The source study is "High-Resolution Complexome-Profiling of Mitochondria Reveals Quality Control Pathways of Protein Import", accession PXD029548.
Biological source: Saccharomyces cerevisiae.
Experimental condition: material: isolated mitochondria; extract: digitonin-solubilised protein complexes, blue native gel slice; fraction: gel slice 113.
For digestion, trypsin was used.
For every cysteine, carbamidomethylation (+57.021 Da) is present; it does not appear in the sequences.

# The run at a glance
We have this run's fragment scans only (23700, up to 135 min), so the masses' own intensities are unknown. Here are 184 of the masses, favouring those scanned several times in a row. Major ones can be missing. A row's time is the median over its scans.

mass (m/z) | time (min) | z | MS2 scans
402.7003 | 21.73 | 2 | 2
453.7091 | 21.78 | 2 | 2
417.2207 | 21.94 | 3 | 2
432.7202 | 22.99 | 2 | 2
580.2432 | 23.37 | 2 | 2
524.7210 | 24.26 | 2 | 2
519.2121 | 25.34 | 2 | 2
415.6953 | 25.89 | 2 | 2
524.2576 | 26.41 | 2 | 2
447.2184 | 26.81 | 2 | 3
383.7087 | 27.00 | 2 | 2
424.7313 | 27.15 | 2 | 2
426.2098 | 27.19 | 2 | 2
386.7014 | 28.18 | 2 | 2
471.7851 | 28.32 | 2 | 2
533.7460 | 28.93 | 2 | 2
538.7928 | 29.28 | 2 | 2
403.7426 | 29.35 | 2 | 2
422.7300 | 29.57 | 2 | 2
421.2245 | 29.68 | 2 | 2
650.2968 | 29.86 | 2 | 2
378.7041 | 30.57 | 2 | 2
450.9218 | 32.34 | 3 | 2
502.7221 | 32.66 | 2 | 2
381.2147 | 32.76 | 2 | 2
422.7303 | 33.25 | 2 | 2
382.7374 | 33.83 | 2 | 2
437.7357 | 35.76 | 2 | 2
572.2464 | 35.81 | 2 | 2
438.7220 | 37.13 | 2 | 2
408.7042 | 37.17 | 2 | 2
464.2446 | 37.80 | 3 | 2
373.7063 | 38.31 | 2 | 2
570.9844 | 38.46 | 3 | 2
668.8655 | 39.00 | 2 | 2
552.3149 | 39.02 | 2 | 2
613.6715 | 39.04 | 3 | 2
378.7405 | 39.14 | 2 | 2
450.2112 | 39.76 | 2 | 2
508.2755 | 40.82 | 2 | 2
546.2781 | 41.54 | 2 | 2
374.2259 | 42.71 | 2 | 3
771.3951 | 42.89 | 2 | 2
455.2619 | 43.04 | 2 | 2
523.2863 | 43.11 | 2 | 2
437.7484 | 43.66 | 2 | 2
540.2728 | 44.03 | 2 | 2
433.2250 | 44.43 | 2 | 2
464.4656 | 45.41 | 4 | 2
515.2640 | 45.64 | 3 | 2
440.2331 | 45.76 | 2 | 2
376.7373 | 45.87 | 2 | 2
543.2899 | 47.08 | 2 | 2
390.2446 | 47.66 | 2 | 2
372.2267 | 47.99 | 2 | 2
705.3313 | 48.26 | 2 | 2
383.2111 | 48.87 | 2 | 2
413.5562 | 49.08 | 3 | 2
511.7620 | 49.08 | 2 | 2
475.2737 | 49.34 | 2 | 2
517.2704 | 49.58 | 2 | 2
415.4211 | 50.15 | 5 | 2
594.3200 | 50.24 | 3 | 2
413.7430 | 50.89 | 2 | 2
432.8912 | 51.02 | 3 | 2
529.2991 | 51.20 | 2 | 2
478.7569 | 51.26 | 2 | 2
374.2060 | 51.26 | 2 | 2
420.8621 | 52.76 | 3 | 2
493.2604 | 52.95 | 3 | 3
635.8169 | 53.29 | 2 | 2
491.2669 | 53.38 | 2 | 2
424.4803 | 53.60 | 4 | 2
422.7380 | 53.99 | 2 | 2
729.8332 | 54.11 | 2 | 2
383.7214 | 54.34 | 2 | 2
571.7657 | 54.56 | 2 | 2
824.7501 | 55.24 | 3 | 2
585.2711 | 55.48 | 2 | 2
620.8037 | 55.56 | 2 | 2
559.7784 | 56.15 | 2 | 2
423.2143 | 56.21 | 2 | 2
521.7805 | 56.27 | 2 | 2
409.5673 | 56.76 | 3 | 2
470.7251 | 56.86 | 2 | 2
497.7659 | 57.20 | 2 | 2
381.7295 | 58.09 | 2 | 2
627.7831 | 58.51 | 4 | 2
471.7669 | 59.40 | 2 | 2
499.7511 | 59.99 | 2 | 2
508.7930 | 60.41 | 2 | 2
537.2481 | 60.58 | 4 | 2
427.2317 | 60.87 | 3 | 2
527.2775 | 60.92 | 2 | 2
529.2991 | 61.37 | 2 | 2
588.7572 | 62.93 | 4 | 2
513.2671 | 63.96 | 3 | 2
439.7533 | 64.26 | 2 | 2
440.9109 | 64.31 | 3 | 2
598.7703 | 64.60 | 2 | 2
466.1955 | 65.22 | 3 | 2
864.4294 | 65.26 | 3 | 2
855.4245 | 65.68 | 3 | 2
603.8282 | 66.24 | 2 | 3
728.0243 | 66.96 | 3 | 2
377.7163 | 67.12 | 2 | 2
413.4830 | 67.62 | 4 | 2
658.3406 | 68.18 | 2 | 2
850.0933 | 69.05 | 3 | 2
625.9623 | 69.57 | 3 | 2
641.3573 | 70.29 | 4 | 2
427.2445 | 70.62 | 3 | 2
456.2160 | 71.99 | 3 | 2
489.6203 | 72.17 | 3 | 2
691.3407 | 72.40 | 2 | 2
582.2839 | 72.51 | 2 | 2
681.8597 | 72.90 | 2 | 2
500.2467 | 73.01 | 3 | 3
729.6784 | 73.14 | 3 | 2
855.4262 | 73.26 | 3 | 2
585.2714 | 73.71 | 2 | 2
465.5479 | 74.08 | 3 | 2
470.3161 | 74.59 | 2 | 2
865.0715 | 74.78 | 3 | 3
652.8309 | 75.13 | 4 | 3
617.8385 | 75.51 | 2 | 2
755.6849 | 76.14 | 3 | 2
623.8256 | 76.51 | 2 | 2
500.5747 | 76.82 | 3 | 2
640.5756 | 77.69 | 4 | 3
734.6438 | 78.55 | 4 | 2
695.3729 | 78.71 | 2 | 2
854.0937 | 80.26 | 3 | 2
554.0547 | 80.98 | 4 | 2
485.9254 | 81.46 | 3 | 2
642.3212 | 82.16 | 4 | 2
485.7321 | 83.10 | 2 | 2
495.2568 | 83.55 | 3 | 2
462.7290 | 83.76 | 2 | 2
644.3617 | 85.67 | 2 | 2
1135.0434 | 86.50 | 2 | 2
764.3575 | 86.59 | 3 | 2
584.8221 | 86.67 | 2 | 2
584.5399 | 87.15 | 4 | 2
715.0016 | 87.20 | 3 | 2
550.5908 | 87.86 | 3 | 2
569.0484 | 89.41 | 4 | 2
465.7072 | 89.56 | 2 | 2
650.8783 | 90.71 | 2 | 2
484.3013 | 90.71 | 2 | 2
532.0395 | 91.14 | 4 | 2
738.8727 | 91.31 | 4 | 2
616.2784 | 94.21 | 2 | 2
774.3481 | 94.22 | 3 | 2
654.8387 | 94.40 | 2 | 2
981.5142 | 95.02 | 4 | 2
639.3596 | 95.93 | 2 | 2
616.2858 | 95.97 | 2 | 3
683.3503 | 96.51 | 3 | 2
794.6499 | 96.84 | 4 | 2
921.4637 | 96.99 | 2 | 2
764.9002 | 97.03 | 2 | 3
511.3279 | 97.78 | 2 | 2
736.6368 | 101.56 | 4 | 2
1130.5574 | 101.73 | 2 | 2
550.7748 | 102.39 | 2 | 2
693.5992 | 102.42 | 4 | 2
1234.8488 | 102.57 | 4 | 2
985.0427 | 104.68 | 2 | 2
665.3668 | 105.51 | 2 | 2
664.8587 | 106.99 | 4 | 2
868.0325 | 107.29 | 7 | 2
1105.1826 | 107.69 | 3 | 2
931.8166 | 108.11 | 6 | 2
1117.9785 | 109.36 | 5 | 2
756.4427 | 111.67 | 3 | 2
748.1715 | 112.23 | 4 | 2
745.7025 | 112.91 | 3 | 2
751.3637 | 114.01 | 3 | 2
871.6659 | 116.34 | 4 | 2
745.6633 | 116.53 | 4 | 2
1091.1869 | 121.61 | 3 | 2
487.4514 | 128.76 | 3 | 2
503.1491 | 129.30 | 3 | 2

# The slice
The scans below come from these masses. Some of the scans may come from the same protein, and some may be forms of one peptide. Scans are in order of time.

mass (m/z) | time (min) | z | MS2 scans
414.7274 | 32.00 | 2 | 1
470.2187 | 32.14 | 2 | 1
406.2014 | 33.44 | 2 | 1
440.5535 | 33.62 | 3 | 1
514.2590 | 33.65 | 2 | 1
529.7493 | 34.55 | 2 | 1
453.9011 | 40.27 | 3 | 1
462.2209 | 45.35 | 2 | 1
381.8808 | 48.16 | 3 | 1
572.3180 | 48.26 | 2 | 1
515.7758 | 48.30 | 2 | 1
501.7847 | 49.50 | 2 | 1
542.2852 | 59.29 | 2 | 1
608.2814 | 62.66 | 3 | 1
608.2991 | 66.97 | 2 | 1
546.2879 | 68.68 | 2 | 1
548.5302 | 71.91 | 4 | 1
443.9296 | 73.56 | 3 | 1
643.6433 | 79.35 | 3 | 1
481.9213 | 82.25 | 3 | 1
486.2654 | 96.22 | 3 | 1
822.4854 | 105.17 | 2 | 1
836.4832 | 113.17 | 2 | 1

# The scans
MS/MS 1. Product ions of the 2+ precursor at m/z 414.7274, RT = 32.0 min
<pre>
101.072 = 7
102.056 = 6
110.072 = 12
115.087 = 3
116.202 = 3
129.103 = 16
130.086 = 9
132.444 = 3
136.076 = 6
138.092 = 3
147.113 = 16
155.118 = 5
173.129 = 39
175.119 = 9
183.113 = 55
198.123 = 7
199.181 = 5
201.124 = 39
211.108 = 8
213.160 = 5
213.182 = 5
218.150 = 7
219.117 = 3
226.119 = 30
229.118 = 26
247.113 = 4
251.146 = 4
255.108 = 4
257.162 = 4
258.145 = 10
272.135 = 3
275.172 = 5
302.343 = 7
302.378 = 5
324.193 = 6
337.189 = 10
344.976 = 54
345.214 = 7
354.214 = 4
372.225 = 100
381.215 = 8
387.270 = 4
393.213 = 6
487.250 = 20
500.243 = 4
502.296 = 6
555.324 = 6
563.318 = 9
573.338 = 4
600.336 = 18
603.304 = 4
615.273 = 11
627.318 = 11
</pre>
Best match: EVLDPQK
Probability correct: 99%
Protein: Peroxisomal acyl-coenzyme A thioester hydrolase 1 (TES1, P41903)
Explained peaks: Imm-Q 101.072 | a1 102.056 | y1-H2O 129.103 | y1-NH3 130.086 | y1 147.113 | a2 201.124 | b2-H2O 211.108 | b2 229.118 | y2-H2O 257.162 | y2-NH3 258.145 | y2 275.172 | b3-H2O 324.193 | y3-H2O 354.214 | y3 372.225 | y4 487.250 | y5 600.336

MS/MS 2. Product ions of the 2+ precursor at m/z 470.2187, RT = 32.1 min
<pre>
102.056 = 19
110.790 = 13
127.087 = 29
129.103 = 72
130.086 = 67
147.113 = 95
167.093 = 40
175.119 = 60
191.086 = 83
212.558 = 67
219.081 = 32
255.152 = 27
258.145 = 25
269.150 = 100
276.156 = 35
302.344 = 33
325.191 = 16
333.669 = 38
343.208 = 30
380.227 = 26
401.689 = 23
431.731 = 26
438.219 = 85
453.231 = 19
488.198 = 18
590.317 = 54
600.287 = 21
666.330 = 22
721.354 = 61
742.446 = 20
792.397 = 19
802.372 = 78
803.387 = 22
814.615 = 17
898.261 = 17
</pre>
Best match: M[Oxidation]AMSNLEK
Probability correct: 99%
Protein: Peroxisomal acyl-coenzyme A thioester hydrolase 1 (TES1, P41903)
Explained peaks: Imm-E 102.056 | y1-H2O 129.103 | y1-NH3 130.086 | y1 147.113 | a2 191.086 | b2 219.081 | y2-H2O 258.145 | y2 276.156 | parent-CH4SO²⁺ 438.219 | y5 590.317 | b6-CH4SO 600.287 | y6 721.354 | y7 792.397

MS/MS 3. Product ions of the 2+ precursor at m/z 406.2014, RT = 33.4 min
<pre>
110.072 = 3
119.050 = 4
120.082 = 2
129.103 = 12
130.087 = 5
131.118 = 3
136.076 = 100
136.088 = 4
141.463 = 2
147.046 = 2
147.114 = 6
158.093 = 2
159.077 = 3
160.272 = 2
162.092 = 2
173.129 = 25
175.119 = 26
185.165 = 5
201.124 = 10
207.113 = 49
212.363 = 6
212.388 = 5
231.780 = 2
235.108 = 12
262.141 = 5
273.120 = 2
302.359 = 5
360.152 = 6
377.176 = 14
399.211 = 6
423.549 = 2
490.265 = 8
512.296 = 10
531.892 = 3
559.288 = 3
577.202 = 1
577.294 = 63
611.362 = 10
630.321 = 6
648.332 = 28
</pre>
Best match: YASLSDR
Probability correct: 99%
Protein: Peroxisomal acyl-coenzyme A thioester hydrolase 1 (TES1, P41903)
Explained peaks: Imm-Y 136.076 | y1-NH3 158.093 | internal-AS 159.077 | internal-SL-CO 173.129 | y1 175.119 | internal-SL 201.124 | a2 207.113 | b2 235.108 | y2-NH3 273.120 | y3-NH3 360.152 | y3 377.176 | y4 490.265 | y5-H2O 559.288 | y5 577.294 | y6-H2O 630.321 | y6 648.332

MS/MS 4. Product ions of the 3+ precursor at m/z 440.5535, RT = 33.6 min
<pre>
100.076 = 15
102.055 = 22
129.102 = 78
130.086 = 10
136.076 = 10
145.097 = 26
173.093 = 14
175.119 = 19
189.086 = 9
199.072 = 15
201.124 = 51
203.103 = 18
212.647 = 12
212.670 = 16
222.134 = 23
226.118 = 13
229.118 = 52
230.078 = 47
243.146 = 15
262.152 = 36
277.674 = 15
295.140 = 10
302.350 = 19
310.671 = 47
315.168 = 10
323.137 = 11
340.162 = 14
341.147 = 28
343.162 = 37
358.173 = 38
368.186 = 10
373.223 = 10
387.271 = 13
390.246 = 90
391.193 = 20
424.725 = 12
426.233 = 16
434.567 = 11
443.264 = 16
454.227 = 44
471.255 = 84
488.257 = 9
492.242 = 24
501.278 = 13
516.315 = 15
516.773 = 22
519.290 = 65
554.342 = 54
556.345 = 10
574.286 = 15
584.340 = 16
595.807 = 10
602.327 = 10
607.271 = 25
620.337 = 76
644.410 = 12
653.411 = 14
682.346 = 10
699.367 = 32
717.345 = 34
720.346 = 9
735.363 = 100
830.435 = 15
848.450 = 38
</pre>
Best match: ATDGSDEKEVLR
Probability correct: 90%
Protein: Glutamate decarboxylase (GAD1, Q04792)
Explained peaks: Imm-E 102.055 | a2 145.097 | b2 173.093 | y1 175.119 | y3 387.271 | y8²⁺ 488.257 | y4 516.315 | y9²⁺ 516.773 | y10²⁺ 574.286 | y5 644.410
Apparently also in the isolation window: KNDILDTESRK (3+, m/z 440.24): b2 243.146 | b3 358.173 | y3 390.246 | b4 471.255 | y4 519.290 | b5 584.340 | y5 620.337 | b6 699.367 | y6 735.363 | y7 848.450

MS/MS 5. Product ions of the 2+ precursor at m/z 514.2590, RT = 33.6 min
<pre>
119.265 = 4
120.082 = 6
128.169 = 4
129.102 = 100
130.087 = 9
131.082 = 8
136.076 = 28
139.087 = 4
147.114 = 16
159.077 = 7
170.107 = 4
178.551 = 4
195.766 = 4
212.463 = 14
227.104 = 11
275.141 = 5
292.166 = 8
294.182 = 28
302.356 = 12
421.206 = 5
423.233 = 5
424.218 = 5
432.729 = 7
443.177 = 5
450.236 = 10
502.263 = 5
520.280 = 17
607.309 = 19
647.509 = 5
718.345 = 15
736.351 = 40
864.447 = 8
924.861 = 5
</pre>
Best match: YKESPEFK
Probability correct: 99%
Protein: Heme A synthase COX15 (COX15, P40086)
Explained peaks: Imm-F 120.082 | y1-H2O 129.102 | y1-NH3 130.087 | Imm-Y 136.076 | y1 147.114 | internal-PE 227.104 | b2-NH3 275.141 | b2 292.166 | y2 294.182 | b3 421.206 | y7-NH3²⁺ 424.218 | y7²⁺ 432.729 | internal-ESPE 443.177 | y4-H2O 502.263 | y4 520.280 | y5 607.309 | y6-H2O 718.345 | y6 736.351 | y7 864.447

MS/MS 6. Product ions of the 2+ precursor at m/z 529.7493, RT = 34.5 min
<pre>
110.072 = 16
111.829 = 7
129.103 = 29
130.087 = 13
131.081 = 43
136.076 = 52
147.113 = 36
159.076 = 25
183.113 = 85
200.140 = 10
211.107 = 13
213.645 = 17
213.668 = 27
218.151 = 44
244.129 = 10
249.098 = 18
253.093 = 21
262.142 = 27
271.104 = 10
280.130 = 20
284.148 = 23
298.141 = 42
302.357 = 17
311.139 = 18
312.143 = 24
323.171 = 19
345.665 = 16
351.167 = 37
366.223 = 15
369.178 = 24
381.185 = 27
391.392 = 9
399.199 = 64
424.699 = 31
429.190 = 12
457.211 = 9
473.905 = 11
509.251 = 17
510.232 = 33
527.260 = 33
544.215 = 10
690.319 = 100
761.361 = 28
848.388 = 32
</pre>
Best match: [Gln->pyro-Glu]-QVSAYQHDK
Probability correct: 99%
Protein: Peroxisomal acyl-coenzyme A thioester hydrolase 1 (TES1, P41903)
Explained peaks: Imm-H 110.072 | y1-H2O 129.103 | y1-NH3 130.087 | internal-SA-CO 131.081 | Imm-Y 136.076 | y1 147.113 | internal-SA 159.076 | a2 183.113 | b2 211.107 | y2-H2O 244.129 | internal-HD 253.093 | y2 262.142 | b3-H2O 280.130 | b3 298.141 | y5²⁺ 345.665 | b4-H2O 351.167 | b4 369.178 | y6²⁺ 381.185 | y3 399.199 | y7²⁺ 424.699 | internal-YQH 429.190 | y4-H2O 509.251 | y4-NH3 510.232 | y4 527.260 | internal-YQHD 544.215 | y5 690.319 | y6 761.361 | y7 848.388

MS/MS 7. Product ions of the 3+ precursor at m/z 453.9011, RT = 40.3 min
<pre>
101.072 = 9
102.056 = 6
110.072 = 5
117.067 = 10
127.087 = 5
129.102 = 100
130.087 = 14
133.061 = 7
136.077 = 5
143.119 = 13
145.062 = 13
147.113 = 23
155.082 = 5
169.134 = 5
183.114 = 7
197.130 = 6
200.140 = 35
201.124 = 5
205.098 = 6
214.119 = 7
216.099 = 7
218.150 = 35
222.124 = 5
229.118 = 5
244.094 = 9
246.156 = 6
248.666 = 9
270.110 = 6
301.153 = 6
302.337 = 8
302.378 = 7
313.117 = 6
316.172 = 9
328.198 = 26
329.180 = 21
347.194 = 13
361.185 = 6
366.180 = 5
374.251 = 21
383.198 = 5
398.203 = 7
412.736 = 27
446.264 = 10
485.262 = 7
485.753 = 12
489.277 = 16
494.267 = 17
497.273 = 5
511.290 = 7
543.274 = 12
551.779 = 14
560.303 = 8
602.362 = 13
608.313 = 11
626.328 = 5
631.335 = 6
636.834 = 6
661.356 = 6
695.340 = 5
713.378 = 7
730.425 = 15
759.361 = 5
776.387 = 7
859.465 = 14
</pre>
Best match: SGLDQEQLDARK
Probability correct: 99%
Protein: Heme A synthase COX15 (COX15, P40086)
Explained peaks: Imm-Q 101.072 | Imm-E 102.056 | a2 117.067 | y1-H2O 129.102 | y1-NH3 130.087 | b2 145.062 | y1 147.113 | y3 374.251 | y8-H2O²⁺ 485.262 | y8-NH3²⁺ 485.753 | y4 489.277 | y8²⁺ 494.267 | y9-NH3²⁺ 543.274 | y9²⁺ 551.779 | y5 602.362 | y10²⁺ 608.313 | y11²⁺ 636.834 | y6 730.425 | y7 859.465

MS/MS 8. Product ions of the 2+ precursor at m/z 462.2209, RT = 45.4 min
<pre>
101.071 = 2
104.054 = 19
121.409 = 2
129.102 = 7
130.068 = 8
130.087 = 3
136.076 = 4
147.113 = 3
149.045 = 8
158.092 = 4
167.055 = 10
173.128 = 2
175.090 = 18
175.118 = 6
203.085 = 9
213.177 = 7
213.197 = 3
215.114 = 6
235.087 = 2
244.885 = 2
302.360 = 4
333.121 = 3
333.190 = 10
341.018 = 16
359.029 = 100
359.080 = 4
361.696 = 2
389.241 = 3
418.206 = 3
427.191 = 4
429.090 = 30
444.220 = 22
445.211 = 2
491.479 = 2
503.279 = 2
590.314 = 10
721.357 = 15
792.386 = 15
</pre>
Against scan 2, the neutral mass is about 16.00 Da lighter. Shared peaks include scan 2's y1, y5, y6 and y7. Moved by the same mass: that scan's b2 to 203.085.
Best match: MAMSNLEK
Probability correct: 99%
Protein: Peroxisomal acyl-coenzyme A thioester hydrolase 1 (TES1, P41903)
Explained peaks: Imm-M 104.054 | y1-H2O 129.102 | y1-NH3 130.087 | y1 147.113 | a2 175.090 | b2 203.085 | internal-MSN 333.121 | y3 389.241 | y4 503.279 | y5 590.314 | y6 721.357 | y7 792.386

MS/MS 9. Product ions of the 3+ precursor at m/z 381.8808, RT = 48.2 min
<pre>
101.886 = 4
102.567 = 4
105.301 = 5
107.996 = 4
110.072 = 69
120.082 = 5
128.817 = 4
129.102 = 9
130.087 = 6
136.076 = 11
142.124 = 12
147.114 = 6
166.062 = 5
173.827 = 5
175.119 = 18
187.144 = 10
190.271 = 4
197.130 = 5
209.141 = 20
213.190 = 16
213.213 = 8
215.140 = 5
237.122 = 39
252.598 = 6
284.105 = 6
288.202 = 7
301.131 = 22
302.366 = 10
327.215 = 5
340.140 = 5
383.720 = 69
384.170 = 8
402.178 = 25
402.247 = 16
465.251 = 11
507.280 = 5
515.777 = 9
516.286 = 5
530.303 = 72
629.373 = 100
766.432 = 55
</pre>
Best match: ITYHVQNLR
Probability correct: 99%
Protein: Peroxisomal acyl-coenzyme A thioester hydrolase 1 (TES1, P41903)
Explained peaks: Imm-H 110.072 | Imm-Y 136.076 | y1 175.119 | a2 187.144 | b2-H2O 197.130 | b2 215.140 | y2 288.202 | internal-YH 301.131 | y6²⁺ 383.720 | internal-TYH 402.178 | y3 402.247 | y7²⁺ 465.251 | y8²⁺ 515.777 | y4 530.303 | y5 629.373 | y6 766.432

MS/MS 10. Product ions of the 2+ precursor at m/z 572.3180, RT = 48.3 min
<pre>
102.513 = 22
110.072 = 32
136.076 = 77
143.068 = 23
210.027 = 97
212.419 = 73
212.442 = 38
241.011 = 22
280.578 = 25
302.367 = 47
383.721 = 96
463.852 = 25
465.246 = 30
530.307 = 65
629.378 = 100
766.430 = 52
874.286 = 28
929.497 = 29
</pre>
Same neutral mass as scan 9, in a different charge state and at about the same time. The peaks in common include scan 9's y4, y5, y6, y6²⁺ and y7²⁺.
Best match: ITYHVQNLR
Probability correct: 99%
Protein: Peroxisomal acyl-coenzyme A thioester hydrolase 1 (TES1, P41903)
Explained peaks: Imm-H 110.072 | Imm-Y 136.076 | y6²⁺ 383.721 | y7²⁺ 465.246 | y4 530.307 | y5 629.378 | y6 766.430 | y7 929.497

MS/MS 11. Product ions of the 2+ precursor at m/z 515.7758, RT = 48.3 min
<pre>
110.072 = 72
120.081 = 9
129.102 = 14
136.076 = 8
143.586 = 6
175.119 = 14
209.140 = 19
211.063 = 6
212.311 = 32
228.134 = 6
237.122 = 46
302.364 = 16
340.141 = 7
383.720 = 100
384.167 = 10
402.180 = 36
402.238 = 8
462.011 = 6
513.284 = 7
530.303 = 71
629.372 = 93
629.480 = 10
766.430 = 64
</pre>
Against scan 9, the neutral mass is about 113.08 Da lighter. Recurring here: that scan's y1, y4, y5, y6 and y6²⁺.
Best match: TYHVQNLR
Probability correct: 99%
Protein: Peroxisomal acyl-coenzyme A thioester hydrolase 1 (TES1, P41903)
Explained peaks: Imm-H 110.072 | Imm-Y 136.076 | y1 175.119 | internal-VQ 228.134 | a2 237.122 | y6²⁺ 383.720 | b3-H2O 384.167 | b3 402.180 | y4 530.303 | y5 629.372 | y6 766.430

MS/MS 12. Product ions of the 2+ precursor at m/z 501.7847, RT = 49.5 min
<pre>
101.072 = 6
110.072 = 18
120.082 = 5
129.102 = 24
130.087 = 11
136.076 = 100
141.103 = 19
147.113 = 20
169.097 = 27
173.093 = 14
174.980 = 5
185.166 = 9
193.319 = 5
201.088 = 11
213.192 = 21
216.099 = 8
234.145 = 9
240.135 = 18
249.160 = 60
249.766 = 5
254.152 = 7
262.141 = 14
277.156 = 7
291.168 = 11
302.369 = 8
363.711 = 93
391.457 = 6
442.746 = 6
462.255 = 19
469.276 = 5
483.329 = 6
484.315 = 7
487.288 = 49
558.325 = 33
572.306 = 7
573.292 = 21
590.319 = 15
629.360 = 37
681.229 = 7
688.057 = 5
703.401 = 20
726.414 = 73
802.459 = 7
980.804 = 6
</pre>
Best match: YLPAAPVGSK
Probability correct: 99%
Protein: Peroxisomal acyl-coenzyme A thioester hydrolase 1 (TES1, P41903)
Explained peaks: y1-H2O 129.102 | y1-NH3 130.087 | Imm-Y 136.076 | internal-PA-CO 141.103 | y1 147.113 | internal-PA 169.097 | y2 234.145 | internal-PAA 240.135 | a2 249.160 | internal-PVG 254.152 | b2 277.156 | y3 291.168 | y8²⁺ 363.711 | y5-H2O 469.276 | y5 487.288 | y6 558.325 | y7 629.360 | y8 726.414

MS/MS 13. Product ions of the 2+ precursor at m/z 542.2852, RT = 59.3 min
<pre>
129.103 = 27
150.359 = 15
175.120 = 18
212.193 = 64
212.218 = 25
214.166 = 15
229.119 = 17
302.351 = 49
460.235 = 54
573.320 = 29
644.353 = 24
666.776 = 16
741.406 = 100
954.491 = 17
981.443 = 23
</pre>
Best match: LDNPAIGPMR
Probability correct: 99%
Protein: Heme A synthase COX15 (COX15, P40086)
Explained peaks: y1 175.120 | b2 229.119 | y4 460.235 | y5 573.320 | y6 644.353 | y7 741.406

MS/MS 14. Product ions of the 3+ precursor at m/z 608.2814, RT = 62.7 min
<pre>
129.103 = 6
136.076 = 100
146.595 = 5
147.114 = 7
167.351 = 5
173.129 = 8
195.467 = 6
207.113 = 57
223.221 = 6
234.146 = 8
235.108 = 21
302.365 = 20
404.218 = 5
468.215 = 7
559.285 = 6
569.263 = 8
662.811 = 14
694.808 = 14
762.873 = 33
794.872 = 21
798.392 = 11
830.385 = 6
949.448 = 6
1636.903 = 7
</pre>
Best match: YASLSDRFQDATSM[Oxidation]SK
Probability correct: 90%
Protein: Peroxisomal acyl-coenzyme A thioester hydrolase 1 (TES1, P41903)
Explained peaks: y1-H2O 129.103 | Imm-Y 136.076 | y1 147.114 | a2 207.113 | y2 234.146 | b2 235.108 | y4-CH4SO 404.218 | y4 468.215 | y5 569.263 | y12-CH4SO²⁺ 662.811 | y12²⁺ 694.808 | y14-CH4SO²⁺ 762.873 | y14²⁺ 794.872 | y15-CH4SO²⁺ 798.392 | y15²⁺ 830.385

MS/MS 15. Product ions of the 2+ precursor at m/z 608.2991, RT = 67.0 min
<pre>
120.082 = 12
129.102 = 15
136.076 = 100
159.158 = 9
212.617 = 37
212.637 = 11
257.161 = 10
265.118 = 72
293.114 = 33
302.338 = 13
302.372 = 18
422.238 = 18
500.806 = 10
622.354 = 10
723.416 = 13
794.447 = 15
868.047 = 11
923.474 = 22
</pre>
Best match: YEEATSLFQK
Probability correct: 99%
Protein: Peroxisomal acyl-coenzyme A thioester hydrolase 1 (TES1, P41903)
Explained peaks: Imm-F 120.082 | y1-H2O 129.102 | Imm-Y 136.076 | y2-H2O 257.161 | a2 265.118 | b2 293.114 | y3 422.238 | y5 622.354 | y6 723.416 | y7 794.447 | y8 923.474

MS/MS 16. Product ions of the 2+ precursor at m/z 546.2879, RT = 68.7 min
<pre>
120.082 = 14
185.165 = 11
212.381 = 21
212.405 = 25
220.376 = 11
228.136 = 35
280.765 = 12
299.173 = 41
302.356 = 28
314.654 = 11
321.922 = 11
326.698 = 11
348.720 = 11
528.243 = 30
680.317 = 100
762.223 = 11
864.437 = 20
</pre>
Best match: LNALPNYMR
Probability correct: 90%
Protein: Small ribosomal subunit protein uS14m (MRP2, P10663)
Explained peaks: b2 228.136 | b3 299.173 | y5 680.317 | y7 864.437

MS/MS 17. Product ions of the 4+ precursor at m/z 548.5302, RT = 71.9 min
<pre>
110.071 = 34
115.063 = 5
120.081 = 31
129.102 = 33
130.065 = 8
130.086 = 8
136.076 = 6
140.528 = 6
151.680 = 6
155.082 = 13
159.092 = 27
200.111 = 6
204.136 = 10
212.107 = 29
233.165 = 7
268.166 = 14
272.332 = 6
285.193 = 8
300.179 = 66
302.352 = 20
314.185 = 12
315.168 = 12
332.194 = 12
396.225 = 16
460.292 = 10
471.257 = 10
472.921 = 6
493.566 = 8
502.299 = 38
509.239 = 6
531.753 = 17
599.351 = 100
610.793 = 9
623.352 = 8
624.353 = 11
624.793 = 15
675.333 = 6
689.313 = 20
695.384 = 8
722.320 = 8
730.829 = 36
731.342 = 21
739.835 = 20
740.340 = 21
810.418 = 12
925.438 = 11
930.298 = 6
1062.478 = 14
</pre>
Best match: SKEHDSLQHWETIPGLQGK via the M+1 peak
Probability correct: 99%
Protein: Peroxisomal acyl-coenzyme A thioester hydrolase 1 (TES1, P41903)
Explained peaks: Imm-H 110.071 | y1-H2O 129.102 | y1-NH3 130.086 | internal-PG 155.082 | Imm-W 159.092 | y2 204.136 | internal-IPG 268.166 | y6²⁺ 300.179 | y3-H2O 314.185 | y3-NH3 315.168 | y3 332.194 | internal-PGLQ 396.225 | b12³⁺ 493.566 | y5 502.299 | b9²⁺ 531.753 | y6 599.351 | b10²⁺ 624.793 | b11²⁺ 689.313 | b12-H2O²⁺ 730.829 | b12²⁺ 739.835 | b12²⁺ 13C 740.340 | b8 925.438

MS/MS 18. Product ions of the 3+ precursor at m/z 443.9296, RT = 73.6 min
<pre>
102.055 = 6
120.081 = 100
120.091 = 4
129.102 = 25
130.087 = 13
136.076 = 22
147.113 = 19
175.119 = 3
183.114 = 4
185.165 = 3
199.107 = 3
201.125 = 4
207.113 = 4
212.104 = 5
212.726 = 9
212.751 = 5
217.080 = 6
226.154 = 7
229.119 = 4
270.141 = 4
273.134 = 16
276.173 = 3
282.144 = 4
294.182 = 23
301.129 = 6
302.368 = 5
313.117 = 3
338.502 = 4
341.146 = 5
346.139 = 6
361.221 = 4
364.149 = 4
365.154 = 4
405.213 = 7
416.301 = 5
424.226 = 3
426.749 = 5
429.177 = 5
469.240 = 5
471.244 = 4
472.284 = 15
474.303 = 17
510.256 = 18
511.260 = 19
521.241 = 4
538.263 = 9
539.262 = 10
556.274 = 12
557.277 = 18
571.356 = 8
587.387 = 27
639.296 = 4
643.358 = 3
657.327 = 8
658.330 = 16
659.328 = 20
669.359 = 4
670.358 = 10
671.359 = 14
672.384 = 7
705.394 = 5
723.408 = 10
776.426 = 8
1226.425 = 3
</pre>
Best match: LDLVLASSDIRK
Probability correct: 70%
Protein: Protein MSS18 (MSS18, P08593), if the peptide is right
Explained peaks: y1-H2O 129.102 | y1-NH3 130.087 | y1 147.113 | a2 201.125 | b2 229.119 | y3 416.301 | y6 705.394 | y7 776.426

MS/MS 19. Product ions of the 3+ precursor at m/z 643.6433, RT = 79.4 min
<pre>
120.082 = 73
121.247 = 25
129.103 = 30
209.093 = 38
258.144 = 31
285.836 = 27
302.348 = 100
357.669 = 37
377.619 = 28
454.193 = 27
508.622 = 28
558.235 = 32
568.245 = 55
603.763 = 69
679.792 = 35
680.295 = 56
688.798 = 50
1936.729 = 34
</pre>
Best match: [Gln->pyro-Glu]-QPDPHRYEEATSLFQK
Probability correct: 90%
Protein: Peroxisomal acyl-coenzyme A thioester hydrolase 1 (TES1, P41903)
Explained peaks: Imm-F 120.082 | y1-H2O 129.103 | b2 209.093 | y2-NH3 258.144 | b6²⁺ 357.669 | b5 558.235 | b9²⁺ 568.245 | b10²⁺ 603.763 | b12-H2O²⁺ 688.798

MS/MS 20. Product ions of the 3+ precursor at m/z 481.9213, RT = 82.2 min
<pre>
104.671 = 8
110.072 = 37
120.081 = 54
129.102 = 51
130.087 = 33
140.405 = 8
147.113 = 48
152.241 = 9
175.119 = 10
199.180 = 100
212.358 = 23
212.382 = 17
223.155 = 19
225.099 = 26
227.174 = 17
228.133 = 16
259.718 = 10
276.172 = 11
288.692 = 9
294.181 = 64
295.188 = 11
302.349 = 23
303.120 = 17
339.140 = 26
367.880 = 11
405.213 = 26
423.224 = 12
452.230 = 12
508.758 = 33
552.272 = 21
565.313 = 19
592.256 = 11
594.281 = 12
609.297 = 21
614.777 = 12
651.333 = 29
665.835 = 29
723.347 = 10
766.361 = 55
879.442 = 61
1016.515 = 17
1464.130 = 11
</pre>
Best match: LLNSHIDLDEFK
Probability correct: 99%
Protein: Heme A synthase COX15 (COX15, P40086)
Explained peaks: Imm-H 110.072 | Imm-F 120.081 | y1-H2O 129.102 | y1-NH3 130.087 | y1 147.113 | a2 199.180 | internal-SH 225.099 | b2 227.174 | internal-LN 228.133 | y2-H2O 276.172 | y2 294.181 | internal-NSH 339.140 | y3-H2O 405.213 | y3 423.224 | y8²⁺ 508.758 | y9²⁺ 552.272 | b5 565.313 | y10²⁺ 609.297 | y5 651.333 | y11²⁺ 665.835 | y6 766.361 | y7 879.442 | y8 1016.515

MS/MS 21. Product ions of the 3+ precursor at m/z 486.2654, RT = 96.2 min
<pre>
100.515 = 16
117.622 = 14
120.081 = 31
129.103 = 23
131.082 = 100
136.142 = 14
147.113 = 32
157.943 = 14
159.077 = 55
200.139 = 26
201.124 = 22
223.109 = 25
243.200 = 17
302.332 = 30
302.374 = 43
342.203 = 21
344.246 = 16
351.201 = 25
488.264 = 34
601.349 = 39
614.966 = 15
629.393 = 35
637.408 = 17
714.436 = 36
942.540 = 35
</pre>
Best match: SAENLDILLHGFK
Probability correct: 99%
Protein: Protein MSS18 (MSS18, P08593)
Explained peaks: Imm-F 120.081 | y1-H2O 129.103 | a2 131.082 | y1 147.113 | b2 159.077 | internal-LDI 342.203 | y3 351.201 | y4 488.264 | y5 601.349 | y6 714.436 | y8 942.540

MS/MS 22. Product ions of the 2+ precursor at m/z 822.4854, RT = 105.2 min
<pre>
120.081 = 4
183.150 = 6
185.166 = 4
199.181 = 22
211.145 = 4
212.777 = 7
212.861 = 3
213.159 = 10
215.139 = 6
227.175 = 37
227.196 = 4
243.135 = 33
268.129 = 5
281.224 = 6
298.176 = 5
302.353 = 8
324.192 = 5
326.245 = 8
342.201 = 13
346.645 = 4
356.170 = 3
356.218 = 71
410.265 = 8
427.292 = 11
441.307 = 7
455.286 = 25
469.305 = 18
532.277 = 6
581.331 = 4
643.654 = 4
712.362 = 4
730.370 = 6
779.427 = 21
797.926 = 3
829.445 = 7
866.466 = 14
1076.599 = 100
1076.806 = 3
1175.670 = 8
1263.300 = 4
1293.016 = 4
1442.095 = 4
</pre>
Best match: ILELVPLSPTSFVTK
Probability correct: 99%
Protein: Peroxisomal acyl-coenzyme A thioester hydrolase 1 (TES1, P41903)
Explained peaks: Imm-F 120.081 | internal-PL-CO 183.150 | internal-LV-CO 185.166 | a2 199.181 | internal-PL 211.145 | internal-LV 213.159 | internal-LE-CO 215.139 | b2 227.175 | internal-LE 243.135 | internal-PLS 298.176 | internal-ELV-H2O 324.192 | internal-ELV 342.201 | b3 356.218 | a4 441.307 | internal-LELV 455.286 | b4 469.305 | internal-PTSFV 532.277 | y5 581.331 | y7 779.427 | y8 866.466 | y10 1076.599 | y11 1175.670

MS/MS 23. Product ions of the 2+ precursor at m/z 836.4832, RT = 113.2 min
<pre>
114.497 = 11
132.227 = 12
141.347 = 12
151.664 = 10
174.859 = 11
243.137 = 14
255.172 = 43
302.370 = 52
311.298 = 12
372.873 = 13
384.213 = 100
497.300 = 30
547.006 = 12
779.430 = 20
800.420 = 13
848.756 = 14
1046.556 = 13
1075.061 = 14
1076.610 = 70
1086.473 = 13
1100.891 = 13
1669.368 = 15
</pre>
Best match: [Formyl]-ILELVPLSPTSFVTK
Probability correct: 35%
Protein: Peroxisomal acyl-coenzyme A thioester hydrolase 1 (TES1, P41903), if the peptide is right
Explained peaks: internal-LE 243.137 | b2 255.172 | b3 384.213 | b4 497.300 | y7 779.430 | y10 1076.610

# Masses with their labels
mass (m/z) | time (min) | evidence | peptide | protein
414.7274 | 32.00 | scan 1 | EVLDPQK | TES1
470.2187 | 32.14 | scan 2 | M[Oxidation]AMSNLEK | TES1
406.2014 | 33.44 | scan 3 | YASLSDR | TES1
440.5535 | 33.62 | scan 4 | ATDGSDEKEVLR | GAD1
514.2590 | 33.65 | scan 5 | YKESPEFK | COX15
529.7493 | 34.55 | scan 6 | [Gln->pyro-Glu]-QVSAYQHDK | TES1
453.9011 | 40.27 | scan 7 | SGLDQEQLDARK | COX15
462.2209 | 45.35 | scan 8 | MAMSNLEK | TES1
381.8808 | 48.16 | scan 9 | ITYHVQNLR | TES1
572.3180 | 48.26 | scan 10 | ITYHVQNLR | TES1
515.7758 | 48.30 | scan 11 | TYHVQNLR | TES1
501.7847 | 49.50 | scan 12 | YLPAAPVGSK | TES1
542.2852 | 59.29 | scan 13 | LDNPAIGPMR | COX15
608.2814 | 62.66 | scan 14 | YASLSDRFQDATSM[Oxidation]SK | TES1
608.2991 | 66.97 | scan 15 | YEEATSLFQK | TES1
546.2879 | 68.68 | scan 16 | LNALPNYMR | MRP2
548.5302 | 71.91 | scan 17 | SKEHDSLQHWETIPGLQGK via the M+1 peak | TES1
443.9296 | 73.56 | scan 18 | LDLVLASSDIRK (uncertain) | MSS18, if the peptide is right
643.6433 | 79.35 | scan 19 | [Gln->pyro-Glu]-QPDPHRYEEATSLFQK | TES1
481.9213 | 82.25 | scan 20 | LLNSHIDLDEFK | COX15
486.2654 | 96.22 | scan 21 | SAENLDILLHGFK | MSS18
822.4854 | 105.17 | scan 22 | ILELVPLSPTSFVTK | TES1
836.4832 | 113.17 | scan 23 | [Formyl]-ILELVPLSPTSFVTK (only a guess) | TES1, if the peptide is right

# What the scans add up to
- Scans 1, 2, 3, 6, 8, 9, 10, 11, 12, 14, 15, 17, 19 and 22: 12 peptides of Peroxisomal acyl-coenzyme A thioester hydrolase 1 (TES1, P41903). These scans cover residues 6-38, 80-88, 97-105, 119-160 and 164-179 of its 349 residues. Scan 23 may belong here too.
- Scans 5, 7, 13 and 20: 4 peptides of Heme A synthase COX15 (COX15, P40086). These scans cover residues 141-160, 221-232 and 283-292 of its 486 residues.